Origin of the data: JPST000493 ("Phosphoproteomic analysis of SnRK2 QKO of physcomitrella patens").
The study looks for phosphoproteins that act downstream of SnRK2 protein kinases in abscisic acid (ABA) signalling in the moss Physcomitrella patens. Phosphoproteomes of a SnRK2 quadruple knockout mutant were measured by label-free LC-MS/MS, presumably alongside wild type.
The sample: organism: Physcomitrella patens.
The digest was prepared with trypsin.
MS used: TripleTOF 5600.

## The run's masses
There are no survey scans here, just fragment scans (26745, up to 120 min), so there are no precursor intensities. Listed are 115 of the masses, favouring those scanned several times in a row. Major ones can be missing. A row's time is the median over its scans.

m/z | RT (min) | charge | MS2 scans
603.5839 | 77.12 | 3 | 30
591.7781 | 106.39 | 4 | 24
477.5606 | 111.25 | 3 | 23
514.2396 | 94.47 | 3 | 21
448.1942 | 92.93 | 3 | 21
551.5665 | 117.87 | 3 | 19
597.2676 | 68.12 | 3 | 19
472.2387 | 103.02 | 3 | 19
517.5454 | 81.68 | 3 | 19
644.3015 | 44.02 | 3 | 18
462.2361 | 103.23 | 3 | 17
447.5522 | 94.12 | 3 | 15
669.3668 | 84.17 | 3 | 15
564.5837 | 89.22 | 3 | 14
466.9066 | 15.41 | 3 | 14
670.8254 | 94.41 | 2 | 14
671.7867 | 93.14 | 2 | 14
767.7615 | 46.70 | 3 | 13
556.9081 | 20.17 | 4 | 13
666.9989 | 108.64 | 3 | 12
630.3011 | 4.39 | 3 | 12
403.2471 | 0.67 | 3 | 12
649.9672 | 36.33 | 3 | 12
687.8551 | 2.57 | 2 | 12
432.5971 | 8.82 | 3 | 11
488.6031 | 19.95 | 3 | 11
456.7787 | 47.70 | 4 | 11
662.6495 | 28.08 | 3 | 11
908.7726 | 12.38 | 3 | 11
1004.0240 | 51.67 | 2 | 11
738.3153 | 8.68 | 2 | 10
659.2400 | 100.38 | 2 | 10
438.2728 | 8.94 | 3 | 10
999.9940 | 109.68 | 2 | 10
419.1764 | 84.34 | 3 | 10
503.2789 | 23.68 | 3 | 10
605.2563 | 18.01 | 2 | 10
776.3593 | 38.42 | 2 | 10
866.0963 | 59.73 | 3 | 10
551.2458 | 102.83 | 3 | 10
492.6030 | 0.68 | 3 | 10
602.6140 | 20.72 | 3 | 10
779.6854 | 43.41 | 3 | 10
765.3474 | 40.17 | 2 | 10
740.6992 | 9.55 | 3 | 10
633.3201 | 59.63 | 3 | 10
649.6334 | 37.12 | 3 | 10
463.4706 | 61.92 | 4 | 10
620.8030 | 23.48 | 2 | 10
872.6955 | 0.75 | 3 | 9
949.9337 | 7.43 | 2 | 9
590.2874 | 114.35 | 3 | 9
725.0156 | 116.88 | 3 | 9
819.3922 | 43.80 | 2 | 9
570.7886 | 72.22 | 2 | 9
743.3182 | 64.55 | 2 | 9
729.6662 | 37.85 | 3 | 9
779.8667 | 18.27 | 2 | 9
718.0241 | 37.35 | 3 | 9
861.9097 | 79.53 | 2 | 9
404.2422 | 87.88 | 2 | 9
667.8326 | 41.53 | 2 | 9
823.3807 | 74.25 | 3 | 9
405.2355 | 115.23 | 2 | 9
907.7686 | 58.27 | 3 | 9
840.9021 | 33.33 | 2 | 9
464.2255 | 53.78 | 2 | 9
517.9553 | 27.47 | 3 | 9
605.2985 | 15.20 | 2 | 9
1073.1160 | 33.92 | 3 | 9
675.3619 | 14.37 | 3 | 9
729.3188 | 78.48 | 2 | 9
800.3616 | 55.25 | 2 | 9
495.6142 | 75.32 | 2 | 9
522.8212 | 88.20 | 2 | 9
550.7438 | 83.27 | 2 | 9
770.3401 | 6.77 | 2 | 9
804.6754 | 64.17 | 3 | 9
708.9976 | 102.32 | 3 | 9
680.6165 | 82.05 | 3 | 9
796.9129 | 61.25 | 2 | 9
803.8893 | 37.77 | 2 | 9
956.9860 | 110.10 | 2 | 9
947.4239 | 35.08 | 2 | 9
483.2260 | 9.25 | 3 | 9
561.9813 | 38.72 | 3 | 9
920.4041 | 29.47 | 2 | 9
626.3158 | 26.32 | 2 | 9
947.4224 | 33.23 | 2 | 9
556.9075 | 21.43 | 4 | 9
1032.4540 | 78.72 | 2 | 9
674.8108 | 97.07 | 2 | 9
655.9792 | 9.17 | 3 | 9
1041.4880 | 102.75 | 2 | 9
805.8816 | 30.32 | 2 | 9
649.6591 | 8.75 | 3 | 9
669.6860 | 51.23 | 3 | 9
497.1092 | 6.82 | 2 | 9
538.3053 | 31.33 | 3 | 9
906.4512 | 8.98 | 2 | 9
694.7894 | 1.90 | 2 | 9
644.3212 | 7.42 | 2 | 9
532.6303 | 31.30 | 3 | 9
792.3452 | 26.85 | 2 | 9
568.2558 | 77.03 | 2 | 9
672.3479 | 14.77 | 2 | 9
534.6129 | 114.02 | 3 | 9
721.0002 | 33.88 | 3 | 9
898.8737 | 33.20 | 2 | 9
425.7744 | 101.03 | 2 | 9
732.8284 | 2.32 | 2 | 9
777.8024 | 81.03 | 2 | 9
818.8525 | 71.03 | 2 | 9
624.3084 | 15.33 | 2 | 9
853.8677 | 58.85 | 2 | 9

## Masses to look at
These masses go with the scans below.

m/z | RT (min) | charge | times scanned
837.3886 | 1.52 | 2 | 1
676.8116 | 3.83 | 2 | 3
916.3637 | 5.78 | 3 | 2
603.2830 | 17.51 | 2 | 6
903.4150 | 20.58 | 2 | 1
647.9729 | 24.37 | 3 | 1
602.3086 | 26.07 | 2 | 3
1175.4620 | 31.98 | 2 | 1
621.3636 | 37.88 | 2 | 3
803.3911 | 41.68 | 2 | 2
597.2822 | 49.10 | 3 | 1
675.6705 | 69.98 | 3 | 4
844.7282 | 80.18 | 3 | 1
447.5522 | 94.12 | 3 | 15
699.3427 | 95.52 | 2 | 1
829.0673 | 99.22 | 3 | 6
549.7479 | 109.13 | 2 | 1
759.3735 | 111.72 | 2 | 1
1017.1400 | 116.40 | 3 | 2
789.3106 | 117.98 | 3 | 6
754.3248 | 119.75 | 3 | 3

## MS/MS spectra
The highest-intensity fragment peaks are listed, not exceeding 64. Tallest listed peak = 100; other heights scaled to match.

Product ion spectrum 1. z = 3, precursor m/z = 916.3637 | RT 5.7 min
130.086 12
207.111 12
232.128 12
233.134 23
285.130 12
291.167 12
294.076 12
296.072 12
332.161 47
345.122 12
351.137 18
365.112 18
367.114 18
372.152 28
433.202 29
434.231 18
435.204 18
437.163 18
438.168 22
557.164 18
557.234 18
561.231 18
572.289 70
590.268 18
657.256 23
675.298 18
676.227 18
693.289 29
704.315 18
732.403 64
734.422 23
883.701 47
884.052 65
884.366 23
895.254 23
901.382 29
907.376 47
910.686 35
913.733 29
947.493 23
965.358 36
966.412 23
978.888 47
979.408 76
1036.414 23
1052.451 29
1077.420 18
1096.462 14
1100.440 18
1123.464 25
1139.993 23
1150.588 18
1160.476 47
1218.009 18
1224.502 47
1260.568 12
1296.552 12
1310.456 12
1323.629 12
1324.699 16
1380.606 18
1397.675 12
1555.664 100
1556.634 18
Annotated peaks: int. APY 332.161; b4-H3PO4 372.152; b5 557.164; y4 590.268; b7-H3PO4 693.289; y5 704.315; parent-H3PO4+++ 883.701; parent-NH3+++ 910.686; y20++ 1052.451; y10 1123.464; y24-NH3++ 1218.009; y11 1224.502; y14 1555.664
Ranking:
- T[+79.9663]NSSSSFGSEGAPYATSAGGM[+15.9949]NDYHR (prob. 50%)
- TNSS[+79.9663]SSFGSEGAPYATSAGGM[+15.9949]NDYHR (prob. 15%)
- TNS[+79.9663]SSSFGSEGAPYATSAGGM[+15.9949]NDYHR (prob. 15%)
- none of these (prob. 20%)

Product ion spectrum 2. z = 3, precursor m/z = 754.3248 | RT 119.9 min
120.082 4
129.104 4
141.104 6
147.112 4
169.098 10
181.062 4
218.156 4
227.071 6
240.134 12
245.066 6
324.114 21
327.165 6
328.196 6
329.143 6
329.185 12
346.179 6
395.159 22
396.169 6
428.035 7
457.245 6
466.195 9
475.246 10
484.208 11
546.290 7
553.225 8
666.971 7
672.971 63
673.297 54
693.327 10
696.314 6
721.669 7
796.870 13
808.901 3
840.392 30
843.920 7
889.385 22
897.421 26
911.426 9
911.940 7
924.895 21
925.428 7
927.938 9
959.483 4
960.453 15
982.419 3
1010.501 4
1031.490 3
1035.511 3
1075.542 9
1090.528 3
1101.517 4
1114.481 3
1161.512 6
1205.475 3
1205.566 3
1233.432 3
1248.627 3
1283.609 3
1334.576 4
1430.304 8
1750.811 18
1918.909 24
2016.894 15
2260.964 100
Annotated peaks: Imm-F 120.082; y1-H2O 129.104; int. PA-CO 141.104; y1 147.112; int. PA 169.098; int. PAA 240.134; b3-H2O 324.114; int. PAAS 327.165; y3-NH3 329.185; b4-H2O 395.159; y4-H2O 457.245; b5-H2O 466.195; y4 475.246; b5 484.208; y5 546.290; b6-H2O 553.225; y19+++ 672.971; y6 693.327; parent-H3PO4+++ 721.669; y15-H3PO4++ 796.870; y7 840.392; y16++ 889.385; y8 897.421; y18-H3PO4++ 911.426; y17++ 924.895; y9 1010.501; y10-CH4SO 1075.542; b12-H2O 1233.432; y17-H3PO4 1750.811; y19-H3PO4 1918.909; y19 2016.894; parent 2260.964
Ranking:
- EDPAASGS[+79.9663]GNRELGFM[+15.9949]AEQAK (prob. 90%)
- EDPAAS[+79.9663]GSGNRELGFM[+15.9949]AEQAK (prob. 5%)

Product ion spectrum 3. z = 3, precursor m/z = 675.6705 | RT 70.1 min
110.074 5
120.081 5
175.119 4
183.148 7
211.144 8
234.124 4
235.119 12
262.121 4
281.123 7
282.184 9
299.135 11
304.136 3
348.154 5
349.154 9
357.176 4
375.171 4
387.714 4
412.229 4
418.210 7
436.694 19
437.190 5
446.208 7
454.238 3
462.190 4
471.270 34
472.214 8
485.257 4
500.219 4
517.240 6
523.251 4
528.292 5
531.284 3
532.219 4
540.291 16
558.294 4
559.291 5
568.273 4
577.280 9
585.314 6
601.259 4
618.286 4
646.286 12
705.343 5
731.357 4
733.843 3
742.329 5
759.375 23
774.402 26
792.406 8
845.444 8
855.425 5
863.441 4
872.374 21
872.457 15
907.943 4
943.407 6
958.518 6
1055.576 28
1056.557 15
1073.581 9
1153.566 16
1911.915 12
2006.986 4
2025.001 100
Annotated peaks: Imm-F 120.081; y1 175.119; a2 183.148; b2 211.144; int. NF-CO 234.124; int. PH 235.119; int. NF 262.121; int. PSN-H2O 281.123; int. PLA 282.184; int. PSN 299.135; int. FAE 348.154; int. SNF 349.154; y7++ 436.694; int. PSNF 446.208; y4-NH3 454.238; y4 471.270; y8++ 472.214; int. PSNFA 517.240; y10-H3PO4++ 528.292; y5-H3PO4 540.291; b5 559.291; y10-H2O++ 568.273; y10++ 577.280; int. PSNFAE 646.286; b7-NH3 742.329; b7 759.375; y7-H3PO4 774.402; y8-H3PO4 845.444; b8-NH3 855.425; y7 872.374; b8 872.457; y16++ 907.943; y8 943.407; y9-H3PO4 958.518; y10-H3PO4 1055.576; y10 1153.566; y17 1911.915; parent 2025.001
Ranking:
- IPSNFAEIPLAPHS[+79.9663]PAQR (prob. 99%)

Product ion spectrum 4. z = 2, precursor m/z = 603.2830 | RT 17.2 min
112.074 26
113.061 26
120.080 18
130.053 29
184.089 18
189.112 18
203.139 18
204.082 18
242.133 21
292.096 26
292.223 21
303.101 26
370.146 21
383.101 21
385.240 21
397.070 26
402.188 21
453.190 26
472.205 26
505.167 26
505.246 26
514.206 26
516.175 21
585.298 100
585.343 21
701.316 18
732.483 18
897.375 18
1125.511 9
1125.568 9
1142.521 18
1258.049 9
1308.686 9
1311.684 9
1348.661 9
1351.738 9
Annotated peaks: none made
Ranking: not identified

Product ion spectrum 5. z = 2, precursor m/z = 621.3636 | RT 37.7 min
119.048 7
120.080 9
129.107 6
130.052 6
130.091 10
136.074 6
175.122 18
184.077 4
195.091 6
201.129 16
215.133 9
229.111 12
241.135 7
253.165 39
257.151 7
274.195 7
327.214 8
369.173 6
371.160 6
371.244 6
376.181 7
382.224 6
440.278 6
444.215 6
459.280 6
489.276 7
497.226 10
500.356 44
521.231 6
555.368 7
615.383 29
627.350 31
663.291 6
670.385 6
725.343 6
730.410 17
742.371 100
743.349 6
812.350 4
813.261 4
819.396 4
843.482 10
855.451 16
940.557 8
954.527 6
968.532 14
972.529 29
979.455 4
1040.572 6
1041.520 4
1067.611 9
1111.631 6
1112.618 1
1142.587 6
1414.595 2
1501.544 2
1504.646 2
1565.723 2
Annotated peaks: y1 175.122; b2-NH3 253.165; a3 371.244; y4 500.356; y5 615.383; b5 627.350; b6-NH3 725.343; y6 730.410; b6 742.371; y7 843.482; b7 855.451; y8-H2O 954.527; b8 968.532; y8 972.529; b9 1067.611; y9-NH3 1111.631
Ranking:
- LREIDDLIVR (prob. 99%)

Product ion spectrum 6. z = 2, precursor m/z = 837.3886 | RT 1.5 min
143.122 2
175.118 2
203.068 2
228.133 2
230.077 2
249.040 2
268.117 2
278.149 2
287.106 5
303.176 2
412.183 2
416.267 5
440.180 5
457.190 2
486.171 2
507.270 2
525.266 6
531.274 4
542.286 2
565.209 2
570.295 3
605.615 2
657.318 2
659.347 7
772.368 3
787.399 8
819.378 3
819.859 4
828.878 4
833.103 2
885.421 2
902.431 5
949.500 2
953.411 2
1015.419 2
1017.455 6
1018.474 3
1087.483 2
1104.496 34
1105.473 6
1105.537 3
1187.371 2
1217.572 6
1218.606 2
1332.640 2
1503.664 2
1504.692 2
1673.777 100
Annotated peaks: y1 175.118; b3 228.133; y2 303.176; b5-NH3 440.180; b7 657.318; y5 659.347; y6 787.399; parent-NH3++ 828.878; y7 902.431; b10 1015.419; y8 1017.455; y9 1104.496; y10 1217.572; y13 1503.664; parent 1673.777
Ranking:
- GLGNDISDDQQDIQR (prob. 99%)

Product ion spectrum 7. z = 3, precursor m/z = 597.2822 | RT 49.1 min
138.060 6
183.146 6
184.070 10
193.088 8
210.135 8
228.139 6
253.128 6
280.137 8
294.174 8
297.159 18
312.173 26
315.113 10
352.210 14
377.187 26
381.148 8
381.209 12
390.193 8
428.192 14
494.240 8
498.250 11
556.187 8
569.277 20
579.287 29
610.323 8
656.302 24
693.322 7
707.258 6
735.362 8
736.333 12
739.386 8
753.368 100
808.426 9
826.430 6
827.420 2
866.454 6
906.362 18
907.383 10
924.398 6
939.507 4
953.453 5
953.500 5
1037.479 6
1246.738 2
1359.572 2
Annotated peaks: b3-H3PO4 297.159; y2 312.173; y7++ 377.187; b4-H3PO4 428.192; y4 498.250; y5 569.277; y6 656.302; b6-NH3 707.258; y7-H2O 735.362; y7-NH3 736.333; b7-H3PO4 739.386; y7 753.368; y8 866.454; b8-H2O 906.362; b8 924.398; b9-H3PO4 939.507; b9 1037.479
Ranking:
- LNS[+79.9663]MPTLSIPSAGEHR (prob. 90%)
- LNSMPT[+79.9663]LSIPSAGEHR (prob. 5%)

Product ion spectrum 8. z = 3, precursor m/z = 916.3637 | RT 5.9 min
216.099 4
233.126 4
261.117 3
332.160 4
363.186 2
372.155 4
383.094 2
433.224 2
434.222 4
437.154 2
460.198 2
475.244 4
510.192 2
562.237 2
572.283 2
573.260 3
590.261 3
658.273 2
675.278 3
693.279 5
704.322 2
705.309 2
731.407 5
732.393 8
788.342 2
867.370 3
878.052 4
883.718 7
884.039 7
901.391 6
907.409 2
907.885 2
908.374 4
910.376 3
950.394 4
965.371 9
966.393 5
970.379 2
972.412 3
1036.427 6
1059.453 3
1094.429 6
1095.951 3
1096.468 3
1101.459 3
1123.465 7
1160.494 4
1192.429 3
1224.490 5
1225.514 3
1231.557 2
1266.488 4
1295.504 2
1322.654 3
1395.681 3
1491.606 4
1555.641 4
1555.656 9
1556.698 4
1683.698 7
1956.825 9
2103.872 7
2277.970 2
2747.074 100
Annotated peaks: b2 216.099; int. APY 332.160; b4-H3PO4 372.155; b3 383.094; y3 475.244; y10++ 562.237; y4 590.261; b7-H3PO4 693.279; y5 704.322; parent-H3PO4+++ 883.718; y8-CH4SO 901.391; y7 908.374; y18++ 950.394; y8 965.371; b10-H3PO4 966.393; y19-NH3++ 970.379; y9 1036.427; y10-CH4SO 1059.453; b12-H3PO4 1094.429; y21++ 1095.951; y10 1123.465; b12 1192.429; y11 1224.490; y24++ 1266.488; y14 1555.656; y16 1683.698; y19 1956.825; y20 2103.872; y22 2277.970; parent 2747.074
Ranking:
- TNS[+79.9663]SSSFGSEGAPYATSAGGM[+15.9949]NDYHR (prob. 80%)
- TNSS[+79.9663]SSFGSEGAPYATSAGGM[+15.9949]NDYHR (prob. 10%)

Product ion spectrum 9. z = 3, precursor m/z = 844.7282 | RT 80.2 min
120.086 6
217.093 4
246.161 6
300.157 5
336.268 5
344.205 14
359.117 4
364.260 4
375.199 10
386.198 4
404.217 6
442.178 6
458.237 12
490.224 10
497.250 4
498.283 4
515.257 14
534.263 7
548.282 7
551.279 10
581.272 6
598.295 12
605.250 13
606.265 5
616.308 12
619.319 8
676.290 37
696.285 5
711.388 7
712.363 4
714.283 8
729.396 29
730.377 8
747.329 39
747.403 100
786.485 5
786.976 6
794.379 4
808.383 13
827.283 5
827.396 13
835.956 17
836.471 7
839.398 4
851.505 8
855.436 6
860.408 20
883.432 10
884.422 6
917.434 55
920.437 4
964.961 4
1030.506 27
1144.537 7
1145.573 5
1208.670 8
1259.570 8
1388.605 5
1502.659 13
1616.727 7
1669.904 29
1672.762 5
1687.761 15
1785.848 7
Annotated peaks: y3 375.199; y4 490.224; b4 548.282; y5 605.250; b5 619.319; y6 676.290; y7 747.329; b14++ 808.383; a7 855.436; y8 860.408; b7 883.432; b16-H2O++ 884.422; y9 917.434; b17-NH3++ 920.437; b8 1030.506; b10 1144.537; b11 1259.570; b12 1388.605; b13 1502.659; b15 1672.762; b16 1785.848
Ranking:
- DRLYATYFGGDENLGLAADDEAR (prob. 99%)

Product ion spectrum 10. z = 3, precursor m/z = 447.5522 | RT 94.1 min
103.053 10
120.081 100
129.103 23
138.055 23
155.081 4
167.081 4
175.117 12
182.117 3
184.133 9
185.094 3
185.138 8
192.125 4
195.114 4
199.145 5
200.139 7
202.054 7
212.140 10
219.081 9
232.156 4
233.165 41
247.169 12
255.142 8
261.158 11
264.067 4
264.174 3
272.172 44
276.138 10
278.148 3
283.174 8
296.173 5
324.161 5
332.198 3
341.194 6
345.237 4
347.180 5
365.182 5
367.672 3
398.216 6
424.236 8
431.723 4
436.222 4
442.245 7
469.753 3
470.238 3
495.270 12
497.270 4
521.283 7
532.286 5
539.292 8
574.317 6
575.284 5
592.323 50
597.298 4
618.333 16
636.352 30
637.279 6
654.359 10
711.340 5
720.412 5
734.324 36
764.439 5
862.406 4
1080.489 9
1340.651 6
Annotated peaks: Imm-F 120.081; y1 175.117; int. PP 195.114; int. AM[+15.9949] 219.081; a2 233.165; y2-NH3 255.142; b2 261.158; y2 272.172; int. M[+15.9949]K 276.138; b3 332.198; y3-H3PO4 341.194; y6++ 367.672; y4-H3PO4 442.245; y5-H3PO4 539.292; y10++ 597.298; y6-H3PO4 636.352; y5 637.279; y6 734.324; y7-H3PO4 764.439; y7 862.406; y9 1080.489; parent 1340.651
Ranking:
- FLAM[+15.9949]KPPTS[+79.9663]PR (prob. 98%)

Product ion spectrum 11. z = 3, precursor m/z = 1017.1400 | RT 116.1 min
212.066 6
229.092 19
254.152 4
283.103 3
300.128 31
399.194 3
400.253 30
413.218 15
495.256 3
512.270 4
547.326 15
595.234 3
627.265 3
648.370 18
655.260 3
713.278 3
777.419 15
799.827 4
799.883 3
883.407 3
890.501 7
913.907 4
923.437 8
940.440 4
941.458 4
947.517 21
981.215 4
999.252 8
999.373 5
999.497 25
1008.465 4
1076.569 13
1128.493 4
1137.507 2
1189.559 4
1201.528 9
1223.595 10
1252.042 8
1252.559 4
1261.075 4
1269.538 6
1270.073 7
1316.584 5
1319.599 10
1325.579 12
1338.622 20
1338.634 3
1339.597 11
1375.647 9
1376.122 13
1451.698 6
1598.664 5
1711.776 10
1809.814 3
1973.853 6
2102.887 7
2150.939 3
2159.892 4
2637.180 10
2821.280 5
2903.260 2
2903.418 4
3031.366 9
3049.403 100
Annotated peaks: b2-NH3 212.066; b2 229.092; b3-NH3 283.103; b3 300.128; y4 400.253; b4 413.218; b5-NH3 495.256; y5 547.326; y6 648.370; y7 777.419; y8 890.501; b16++ 913.907; y9 947.517; y10 1076.569; b20-NH3++ 1128.493; y21++ 1189.559; b21++ 1201.528; y11 1223.595; b22++ 1252.042; y22-NH3++ 1261.075; b23-H2O++ 1316.584; b23++ 1325.579; y12 1338.622; y24++ 1375.647; y13 1451.698; b15 1711.776; y16 1809.814; b17 1973.853; b18 2102.887; y19 2150.939; b19 2159.892; y23 2637.180; y25 2821.280; b26 2903.260; parent 3049.403
Ranking:
- NNAIVC[+57.0215]NIGHFDNEIDM[+15.9949]EGLETFPGVK (prob. 99%)

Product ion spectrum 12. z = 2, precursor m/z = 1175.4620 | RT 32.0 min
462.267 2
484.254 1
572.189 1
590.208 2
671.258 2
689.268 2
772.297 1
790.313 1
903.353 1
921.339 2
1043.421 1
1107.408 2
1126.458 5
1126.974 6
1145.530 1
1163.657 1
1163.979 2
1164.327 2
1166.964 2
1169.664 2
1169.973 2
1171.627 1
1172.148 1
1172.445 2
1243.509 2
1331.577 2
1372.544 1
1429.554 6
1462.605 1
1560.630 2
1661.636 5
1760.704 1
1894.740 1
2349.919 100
Annotated peaks: y5-H3PO4 484.254; b7-H2O 572.189; b7 590.208; b8-H2O 671.258; b8 689.268; b9-H2O 772.297; b9 790.313; b10-H2O 903.353; b10 921.339; y9 1043.421; b12 1107.408; parent-H3PO4++ 1126.458; y11-H3PO4 1145.530; parent-NH3++ 1166.964; y10 1172.445; y11 1243.509; y13-H3PO4 1331.577; y12 1372.544; y13 1429.554; y14-H3PO4 1462.605; y14 1560.630; y15 1661.636; y16 1760.704; b20-H3PO4 1894.740
Ranking:
- SESGGGDVTMGEAENEFAGS[+79.9663]PNK (prob. 90%)

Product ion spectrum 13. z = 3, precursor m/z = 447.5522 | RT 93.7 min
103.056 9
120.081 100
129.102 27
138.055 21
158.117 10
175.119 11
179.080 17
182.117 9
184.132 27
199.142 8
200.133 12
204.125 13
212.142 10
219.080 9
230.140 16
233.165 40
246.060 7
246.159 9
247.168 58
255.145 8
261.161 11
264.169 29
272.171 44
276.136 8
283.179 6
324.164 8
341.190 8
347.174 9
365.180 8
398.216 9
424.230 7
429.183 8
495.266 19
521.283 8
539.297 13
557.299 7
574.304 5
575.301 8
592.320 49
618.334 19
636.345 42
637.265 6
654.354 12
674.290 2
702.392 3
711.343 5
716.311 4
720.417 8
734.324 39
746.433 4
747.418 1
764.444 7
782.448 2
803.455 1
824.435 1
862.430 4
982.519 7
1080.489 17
Same precursor as scan 10 and at about the same time. The peaks in common include that scan's b2, y1, y2, y5, y6 and y9.
Annotated peaks: Imm-F 120.081; y1 175.119; int. AM[+15.9949] 219.080; a2 233.165; y2-NH3 255.145; b2 261.161; y2 272.171; int. M[+15.9949]K 276.136; y3-H3PO4 341.190; int. AM[+15.9949]K 347.174; y5-H3PO4 539.297; y6-H3PO4 636.345; y5 637.265; y6-H2O 716.311; y6 734.324; y7-H3PO4 764.444; y9-H3PO4 982.519; y9 1080.489
Ranking:
- FLAM[+15.9949]KPPTS[+79.9663]PR (prob. 98%)

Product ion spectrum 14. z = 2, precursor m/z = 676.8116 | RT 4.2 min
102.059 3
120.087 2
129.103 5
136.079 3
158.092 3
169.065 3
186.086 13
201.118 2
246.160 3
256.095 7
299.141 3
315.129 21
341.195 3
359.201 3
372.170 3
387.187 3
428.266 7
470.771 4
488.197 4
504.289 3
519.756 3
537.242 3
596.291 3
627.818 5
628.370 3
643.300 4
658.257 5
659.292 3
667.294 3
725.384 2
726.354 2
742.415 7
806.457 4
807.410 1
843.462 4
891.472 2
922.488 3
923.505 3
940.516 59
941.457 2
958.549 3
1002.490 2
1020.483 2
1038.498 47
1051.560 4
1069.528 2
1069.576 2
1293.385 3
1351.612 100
Annotated peaks: a2 158.092; b2 186.086; y2 246.160; b3 315.129; y4-H3PO4 428.266; y9-H3PO4++ 470.771; y9++ 519.756; parent-H3PO4++ 627.818; y6-H3PO4 628.370; y6 726.354; y7-H3PO4 742.415; y8-H3PO4 843.462; y9-H3PO4 940.516; y8 941.457; y9-H2O 1020.483; y9 1038.498; y10-H3PO4 1069.576
Ranking:
- NAEPTNSLLS[+79.9663]AR (prob. 60%)
- NAEPTNS[+79.9663]LLSAR (prob. 35%)

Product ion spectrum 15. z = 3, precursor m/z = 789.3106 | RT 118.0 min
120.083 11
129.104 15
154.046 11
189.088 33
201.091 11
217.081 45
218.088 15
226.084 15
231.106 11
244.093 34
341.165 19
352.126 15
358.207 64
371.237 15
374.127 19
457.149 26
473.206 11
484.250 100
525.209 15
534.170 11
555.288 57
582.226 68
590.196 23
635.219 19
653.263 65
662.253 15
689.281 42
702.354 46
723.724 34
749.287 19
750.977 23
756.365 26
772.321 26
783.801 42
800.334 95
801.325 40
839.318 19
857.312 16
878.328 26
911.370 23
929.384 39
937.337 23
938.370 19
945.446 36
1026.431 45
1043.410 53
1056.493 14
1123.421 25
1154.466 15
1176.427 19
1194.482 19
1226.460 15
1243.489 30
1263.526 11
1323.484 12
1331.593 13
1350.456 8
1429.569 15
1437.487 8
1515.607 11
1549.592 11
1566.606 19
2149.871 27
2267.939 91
Compared with scan 12, the neutral mass is about 16.00 Da heavier. Recurring here: scan 12's b7, b8, y9, y11 and y13. Moved by the same mass: that scan's b12 to 1123.421.
Annotated peaks: Imm-F 120.083; a2 189.088; b2 217.081; int. EN-H2O 226.084; int. EN 244.093; y3 358.207; y5-H3PO4 484.250; y4 525.209; y6-H3PO4 555.288; y5 582.226; b7 590.196; y6 653.263; b8 689.281; y7-H3PO4 702.354; b9-H2O 772.321; y7 800.334; y15++ 839.318; y8-H2O 911.370; y8 929.384; y9-H3PO4 945.446; y21-H3PO4++ 1026.431; y9 1043.410; b12 1123.421; y10-H2O 1154.466; b13-H2O 1176.427; b13 1194.482; y11-NH3 1226.460; y11 1243.489; b14 1323.484; y13-H3PO4 1331.593; y13 1429.569; b16 1566.606; y21 2149.871
Ranking:
- SESGGGDVTM[+15.9949]GEAENEFAGS[+79.9663]PNK (prob. 99%)

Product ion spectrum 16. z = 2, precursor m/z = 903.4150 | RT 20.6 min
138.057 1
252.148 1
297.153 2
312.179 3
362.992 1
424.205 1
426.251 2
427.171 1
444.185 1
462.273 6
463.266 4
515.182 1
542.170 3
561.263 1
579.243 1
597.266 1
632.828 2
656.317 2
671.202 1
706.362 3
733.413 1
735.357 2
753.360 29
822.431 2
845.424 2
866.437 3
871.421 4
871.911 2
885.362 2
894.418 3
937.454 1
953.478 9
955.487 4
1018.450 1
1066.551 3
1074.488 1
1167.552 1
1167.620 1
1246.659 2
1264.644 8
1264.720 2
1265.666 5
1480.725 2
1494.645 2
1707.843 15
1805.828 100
Compared with scan 7, this peptide measures about 15.99 Da heavier. The peaks in common include scan 7's y2, y6, y7 and y8.
Annotated peaks: b3-H3PO4 297.153; y2 312.179; b4-H3PO4 444.185; b4 542.170; y12++ 632.828; y6 656.317; y13++ 706.362; y7-H2O 735.357; y7 753.360; y8 866.437; parent-H2O++ 894.418; y9 953.478; b9-H3PO4 955.487; y10 1066.551; y11 1167.620; y12-H2O 1246.659; y12 1264.644; y14-H3PO4 1480.725; b14 1494.645; parent 1805.828
Ranking:
- LNS[+79.9663]M[+15.9949]PTLSIPSAGEHR (prob. 99%)

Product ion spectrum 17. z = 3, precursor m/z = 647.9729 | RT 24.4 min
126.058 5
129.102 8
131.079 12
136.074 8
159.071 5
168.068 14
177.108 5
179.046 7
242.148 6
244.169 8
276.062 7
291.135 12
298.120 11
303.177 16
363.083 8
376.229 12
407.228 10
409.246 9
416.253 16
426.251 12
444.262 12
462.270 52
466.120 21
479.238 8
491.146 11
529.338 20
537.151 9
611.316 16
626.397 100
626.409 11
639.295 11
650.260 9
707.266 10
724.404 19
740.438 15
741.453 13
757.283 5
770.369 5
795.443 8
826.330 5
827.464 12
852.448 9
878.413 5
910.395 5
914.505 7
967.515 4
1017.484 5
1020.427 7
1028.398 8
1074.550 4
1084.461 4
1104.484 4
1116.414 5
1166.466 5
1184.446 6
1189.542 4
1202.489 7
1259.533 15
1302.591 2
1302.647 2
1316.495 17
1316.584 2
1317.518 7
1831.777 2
Annotated peaks: y2 303.177; y4 529.338; y5 626.397; b12-NH3++ 650.260; y6 740.438; y7 827.464; y15++ 852.448; y8 914.505; b10-H3PO4 1017.484; b9 1028.398; y9 1074.550; b11-H3PO4 1104.484; b11-H2O 1184.446; y10 1189.542; b11 1202.489; y11 1302.647; b12 1316.495
Ranking:
- S[+79.9663]ASSVKLDC[+57.0215]SSNPILQR (prob. 70%)
- SASS[+79.9663]VKLDC[+57.0215]SSNPILQR (prob. 20%)
- SAS[+79.9663]SVKLDC[+57.0215]SSNPILQR (prob. 10%)

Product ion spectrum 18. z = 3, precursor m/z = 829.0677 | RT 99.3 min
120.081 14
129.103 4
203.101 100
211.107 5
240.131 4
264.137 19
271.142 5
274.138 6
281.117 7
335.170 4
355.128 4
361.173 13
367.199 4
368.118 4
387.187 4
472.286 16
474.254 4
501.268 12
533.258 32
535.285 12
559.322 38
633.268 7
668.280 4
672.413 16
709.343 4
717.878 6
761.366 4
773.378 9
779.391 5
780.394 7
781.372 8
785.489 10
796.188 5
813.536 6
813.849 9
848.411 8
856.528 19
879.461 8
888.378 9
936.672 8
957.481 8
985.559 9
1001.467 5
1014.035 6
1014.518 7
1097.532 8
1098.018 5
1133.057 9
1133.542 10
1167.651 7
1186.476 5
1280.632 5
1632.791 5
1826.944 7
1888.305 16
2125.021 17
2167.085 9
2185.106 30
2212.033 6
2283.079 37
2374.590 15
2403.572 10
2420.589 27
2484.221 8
Annotated peaks: y2 203.101; y3 274.138; y4 361.173; b4-H3PO4 367.199; b3 368.118; y5 474.254; b6-H3PO4 535.285; b6 633.268; b9-H3PO4 848.411; b19-H3PO4++ 957.481; b20-H3PO4++ 1014.035; b21-H2O++ 1097.532; b21-NH3++ 1098.018; b22-H2O++ 1133.057; b22-NH3++ 1133.542; b20 2125.021; b22-H3PO4 2185.106; b21 2212.033; b22 2283.079
Ranking:
- SLS[+79.9663]PPAPDTLSSITEAHQVISAPS (prob. 50%)
- S[+79.9663]LSPPAPDTLSSITEAHQVISAPS (prob. 35%)

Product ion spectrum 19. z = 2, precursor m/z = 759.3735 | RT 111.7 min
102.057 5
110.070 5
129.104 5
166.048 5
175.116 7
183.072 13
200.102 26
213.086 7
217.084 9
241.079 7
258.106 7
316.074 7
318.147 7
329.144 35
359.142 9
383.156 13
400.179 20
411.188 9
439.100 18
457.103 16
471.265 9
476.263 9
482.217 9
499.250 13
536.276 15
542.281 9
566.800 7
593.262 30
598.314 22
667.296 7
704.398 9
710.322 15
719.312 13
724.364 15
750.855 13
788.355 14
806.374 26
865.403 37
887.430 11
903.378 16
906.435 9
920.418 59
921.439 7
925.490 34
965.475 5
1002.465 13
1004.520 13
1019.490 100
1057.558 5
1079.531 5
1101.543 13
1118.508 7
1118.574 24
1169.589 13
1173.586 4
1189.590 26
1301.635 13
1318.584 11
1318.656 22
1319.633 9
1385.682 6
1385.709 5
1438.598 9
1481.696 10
Annotated peaks: b2 200.102; int. QE 258.106; b3 329.144; b4-NH3 383.156; b4 400.179; b5-NH3 482.217; b5 499.250; y5 593.262; b6 598.314; parent-NH3++ 750.855; y7-H2O 788.355; y7 806.374; y8-NH3 903.378; y8 920.418; b9 925.490; y9-NH3 1002.465; b10-H2O 1004.520; y9 1019.490; y10-NH3 1101.543; y10 1118.574; b11 1169.589; y11 1189.590; y12-NH3 1301.635; y12 1318.656; b13 1385.682
Ranking:
- AQEAVVNGRPFSEN (prob. 99%)

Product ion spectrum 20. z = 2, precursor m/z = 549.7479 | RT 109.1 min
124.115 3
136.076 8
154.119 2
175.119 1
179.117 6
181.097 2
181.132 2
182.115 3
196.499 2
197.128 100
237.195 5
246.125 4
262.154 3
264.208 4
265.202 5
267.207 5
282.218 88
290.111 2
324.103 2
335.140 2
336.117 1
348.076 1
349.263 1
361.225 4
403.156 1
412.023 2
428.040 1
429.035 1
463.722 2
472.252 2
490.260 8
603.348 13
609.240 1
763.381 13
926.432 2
Annotated peaks: Imm-Y 136.076; y1 175.119; y2 262.154; b3 336.117; y3 361.225; y7++ 463.722; y4-H2O 472.252; y4 490.260; y5 603.348; b5 609.240; y6 763.381; y7 926.432
Ranking:
- GDYC[+57.0215]IEVSR (prob. 99%)

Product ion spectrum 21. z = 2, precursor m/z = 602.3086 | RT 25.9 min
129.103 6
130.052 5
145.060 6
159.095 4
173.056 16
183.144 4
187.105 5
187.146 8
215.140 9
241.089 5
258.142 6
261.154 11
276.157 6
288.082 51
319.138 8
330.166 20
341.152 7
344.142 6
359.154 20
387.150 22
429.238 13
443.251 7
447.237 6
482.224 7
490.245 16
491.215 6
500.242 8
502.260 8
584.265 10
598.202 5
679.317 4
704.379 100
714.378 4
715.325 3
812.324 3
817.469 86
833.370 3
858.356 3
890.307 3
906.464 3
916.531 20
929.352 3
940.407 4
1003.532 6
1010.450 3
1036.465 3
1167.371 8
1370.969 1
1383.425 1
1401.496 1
Annotated peaks: y1-H2O 129.103; a2 145.060; b2 173.056; int. IT-CO 187.146; int. IT 215.140; y2-H2O 258.142; y2 276.157; b3 288.082; int. TID 330.166; a4 359.154; b4 387.150; int. DVIT 429.238; int. ITID 443.251; b5-H2O 482.224; y4 490.245; b5 500.242; y6 704.379; b7 714.378; y7 817.469; y8 916.531
Ranking:
- DGDVITIDVEK (prob. 99%)

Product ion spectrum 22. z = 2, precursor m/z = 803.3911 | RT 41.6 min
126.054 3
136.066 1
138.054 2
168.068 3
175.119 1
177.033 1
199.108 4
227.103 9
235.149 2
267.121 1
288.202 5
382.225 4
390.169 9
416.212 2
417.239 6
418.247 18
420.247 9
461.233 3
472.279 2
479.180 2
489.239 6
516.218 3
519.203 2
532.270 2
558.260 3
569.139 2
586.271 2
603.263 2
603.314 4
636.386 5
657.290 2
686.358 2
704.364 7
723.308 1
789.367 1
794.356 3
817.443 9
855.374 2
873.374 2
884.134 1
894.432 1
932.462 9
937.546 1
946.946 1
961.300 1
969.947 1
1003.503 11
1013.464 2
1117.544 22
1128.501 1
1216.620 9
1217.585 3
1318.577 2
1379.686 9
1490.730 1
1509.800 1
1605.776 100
Annotated peaks: y1 175.119; a2 199.108; b2 227.103; y2 288.202; b3 390.169; y3 417.239; b4 489.239; y4 532.270; y5 603.314; b6-NH3 657.290; y6-H2O 686.358; y6 704.364; y7 817.443; y8 932.462; y9 1003.503; y10 1117.544; y11 1216.620; b12 1318.577; y12 1379.686; y13-H2O 1490.730; parent 1605.776
Ranking:
- PEYVNADITADELR (prob. 99%)

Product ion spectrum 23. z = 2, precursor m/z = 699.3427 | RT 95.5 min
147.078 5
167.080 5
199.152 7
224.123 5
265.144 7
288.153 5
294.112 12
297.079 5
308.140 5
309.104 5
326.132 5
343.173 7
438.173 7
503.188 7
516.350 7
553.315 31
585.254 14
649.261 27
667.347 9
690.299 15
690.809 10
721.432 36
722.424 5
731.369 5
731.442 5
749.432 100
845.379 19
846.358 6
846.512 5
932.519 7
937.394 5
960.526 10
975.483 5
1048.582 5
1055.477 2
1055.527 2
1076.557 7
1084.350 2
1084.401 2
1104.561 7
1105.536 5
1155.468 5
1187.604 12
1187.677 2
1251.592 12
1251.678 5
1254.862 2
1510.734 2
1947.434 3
Annotated peaks: y1 147.078; y2 294.112; b3 343.173; y4 438.173; b5 553.315; y6 649.261; parent-CH4SO++ 667.347; a7 721.432; b7 749.432; y8 845.379; b9 960.526; y10 1055.527; b11 1104.561; b12 1251.592
Ranking:
- EGRPIPVPNSGM[+15.9949]Q (prob. 95%)

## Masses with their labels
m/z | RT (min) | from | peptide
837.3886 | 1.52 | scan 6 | GLGNDISDDQQDIQR
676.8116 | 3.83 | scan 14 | NAEPTNSLLS[+79.9663]AR (site uncertain)
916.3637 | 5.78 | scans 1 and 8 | TNS[+79.9663]SSSFGSEGAPYATSAGGM[+15.9949]NDYHR (site uncertain)
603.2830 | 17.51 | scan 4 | unknown
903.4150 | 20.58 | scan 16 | LNS[+79.9663]M[+15.9949]PTLSIPSAGEHR
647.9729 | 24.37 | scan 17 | S[+79.9663]ASSVKLDC[+57.0215]SSNPILQR (site uncertain)
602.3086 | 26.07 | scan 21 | DGDVITIDVEK
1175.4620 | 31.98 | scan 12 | SESGGGDVTMGEAENEFAGS[+79.9663]PNK
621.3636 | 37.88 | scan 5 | LREIDDLIVR
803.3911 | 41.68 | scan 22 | PEYVNADITADELR
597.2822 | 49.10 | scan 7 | LNS[+79.9663]MPTLSIPSAGEHR (site uncertain)
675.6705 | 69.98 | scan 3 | IPSNFAEIPLAPHS[+79.9663]PAQR
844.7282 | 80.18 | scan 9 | DRLYATYFGGDENLGLAADDEAR
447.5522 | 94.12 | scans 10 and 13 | FLAM[+15.9949]KPPTS[+79.9663]PR
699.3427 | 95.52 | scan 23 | EGRPIPVPNSGM[+15.9949]Q
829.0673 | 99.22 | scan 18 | SLS[+79.9663]PPAPDTLSSITEAHQVISAPS (site uncertain)
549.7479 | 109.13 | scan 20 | GDYC[+57.0215]IEVSR
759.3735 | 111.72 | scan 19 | AQEAVVNGRPFSEN
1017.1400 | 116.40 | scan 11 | NNAIVC[+57.0215]NIGHFDNEIDM[+15.9949]EGLETFPGVK
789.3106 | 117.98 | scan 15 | SESGGGDVTM[+15.9949]GEAENEFAGS[+79.9663]PNK
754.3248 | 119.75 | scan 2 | EDPAASGS[+79.9663]GNRELGFM[+15.9949]AEQAK (site uncertain)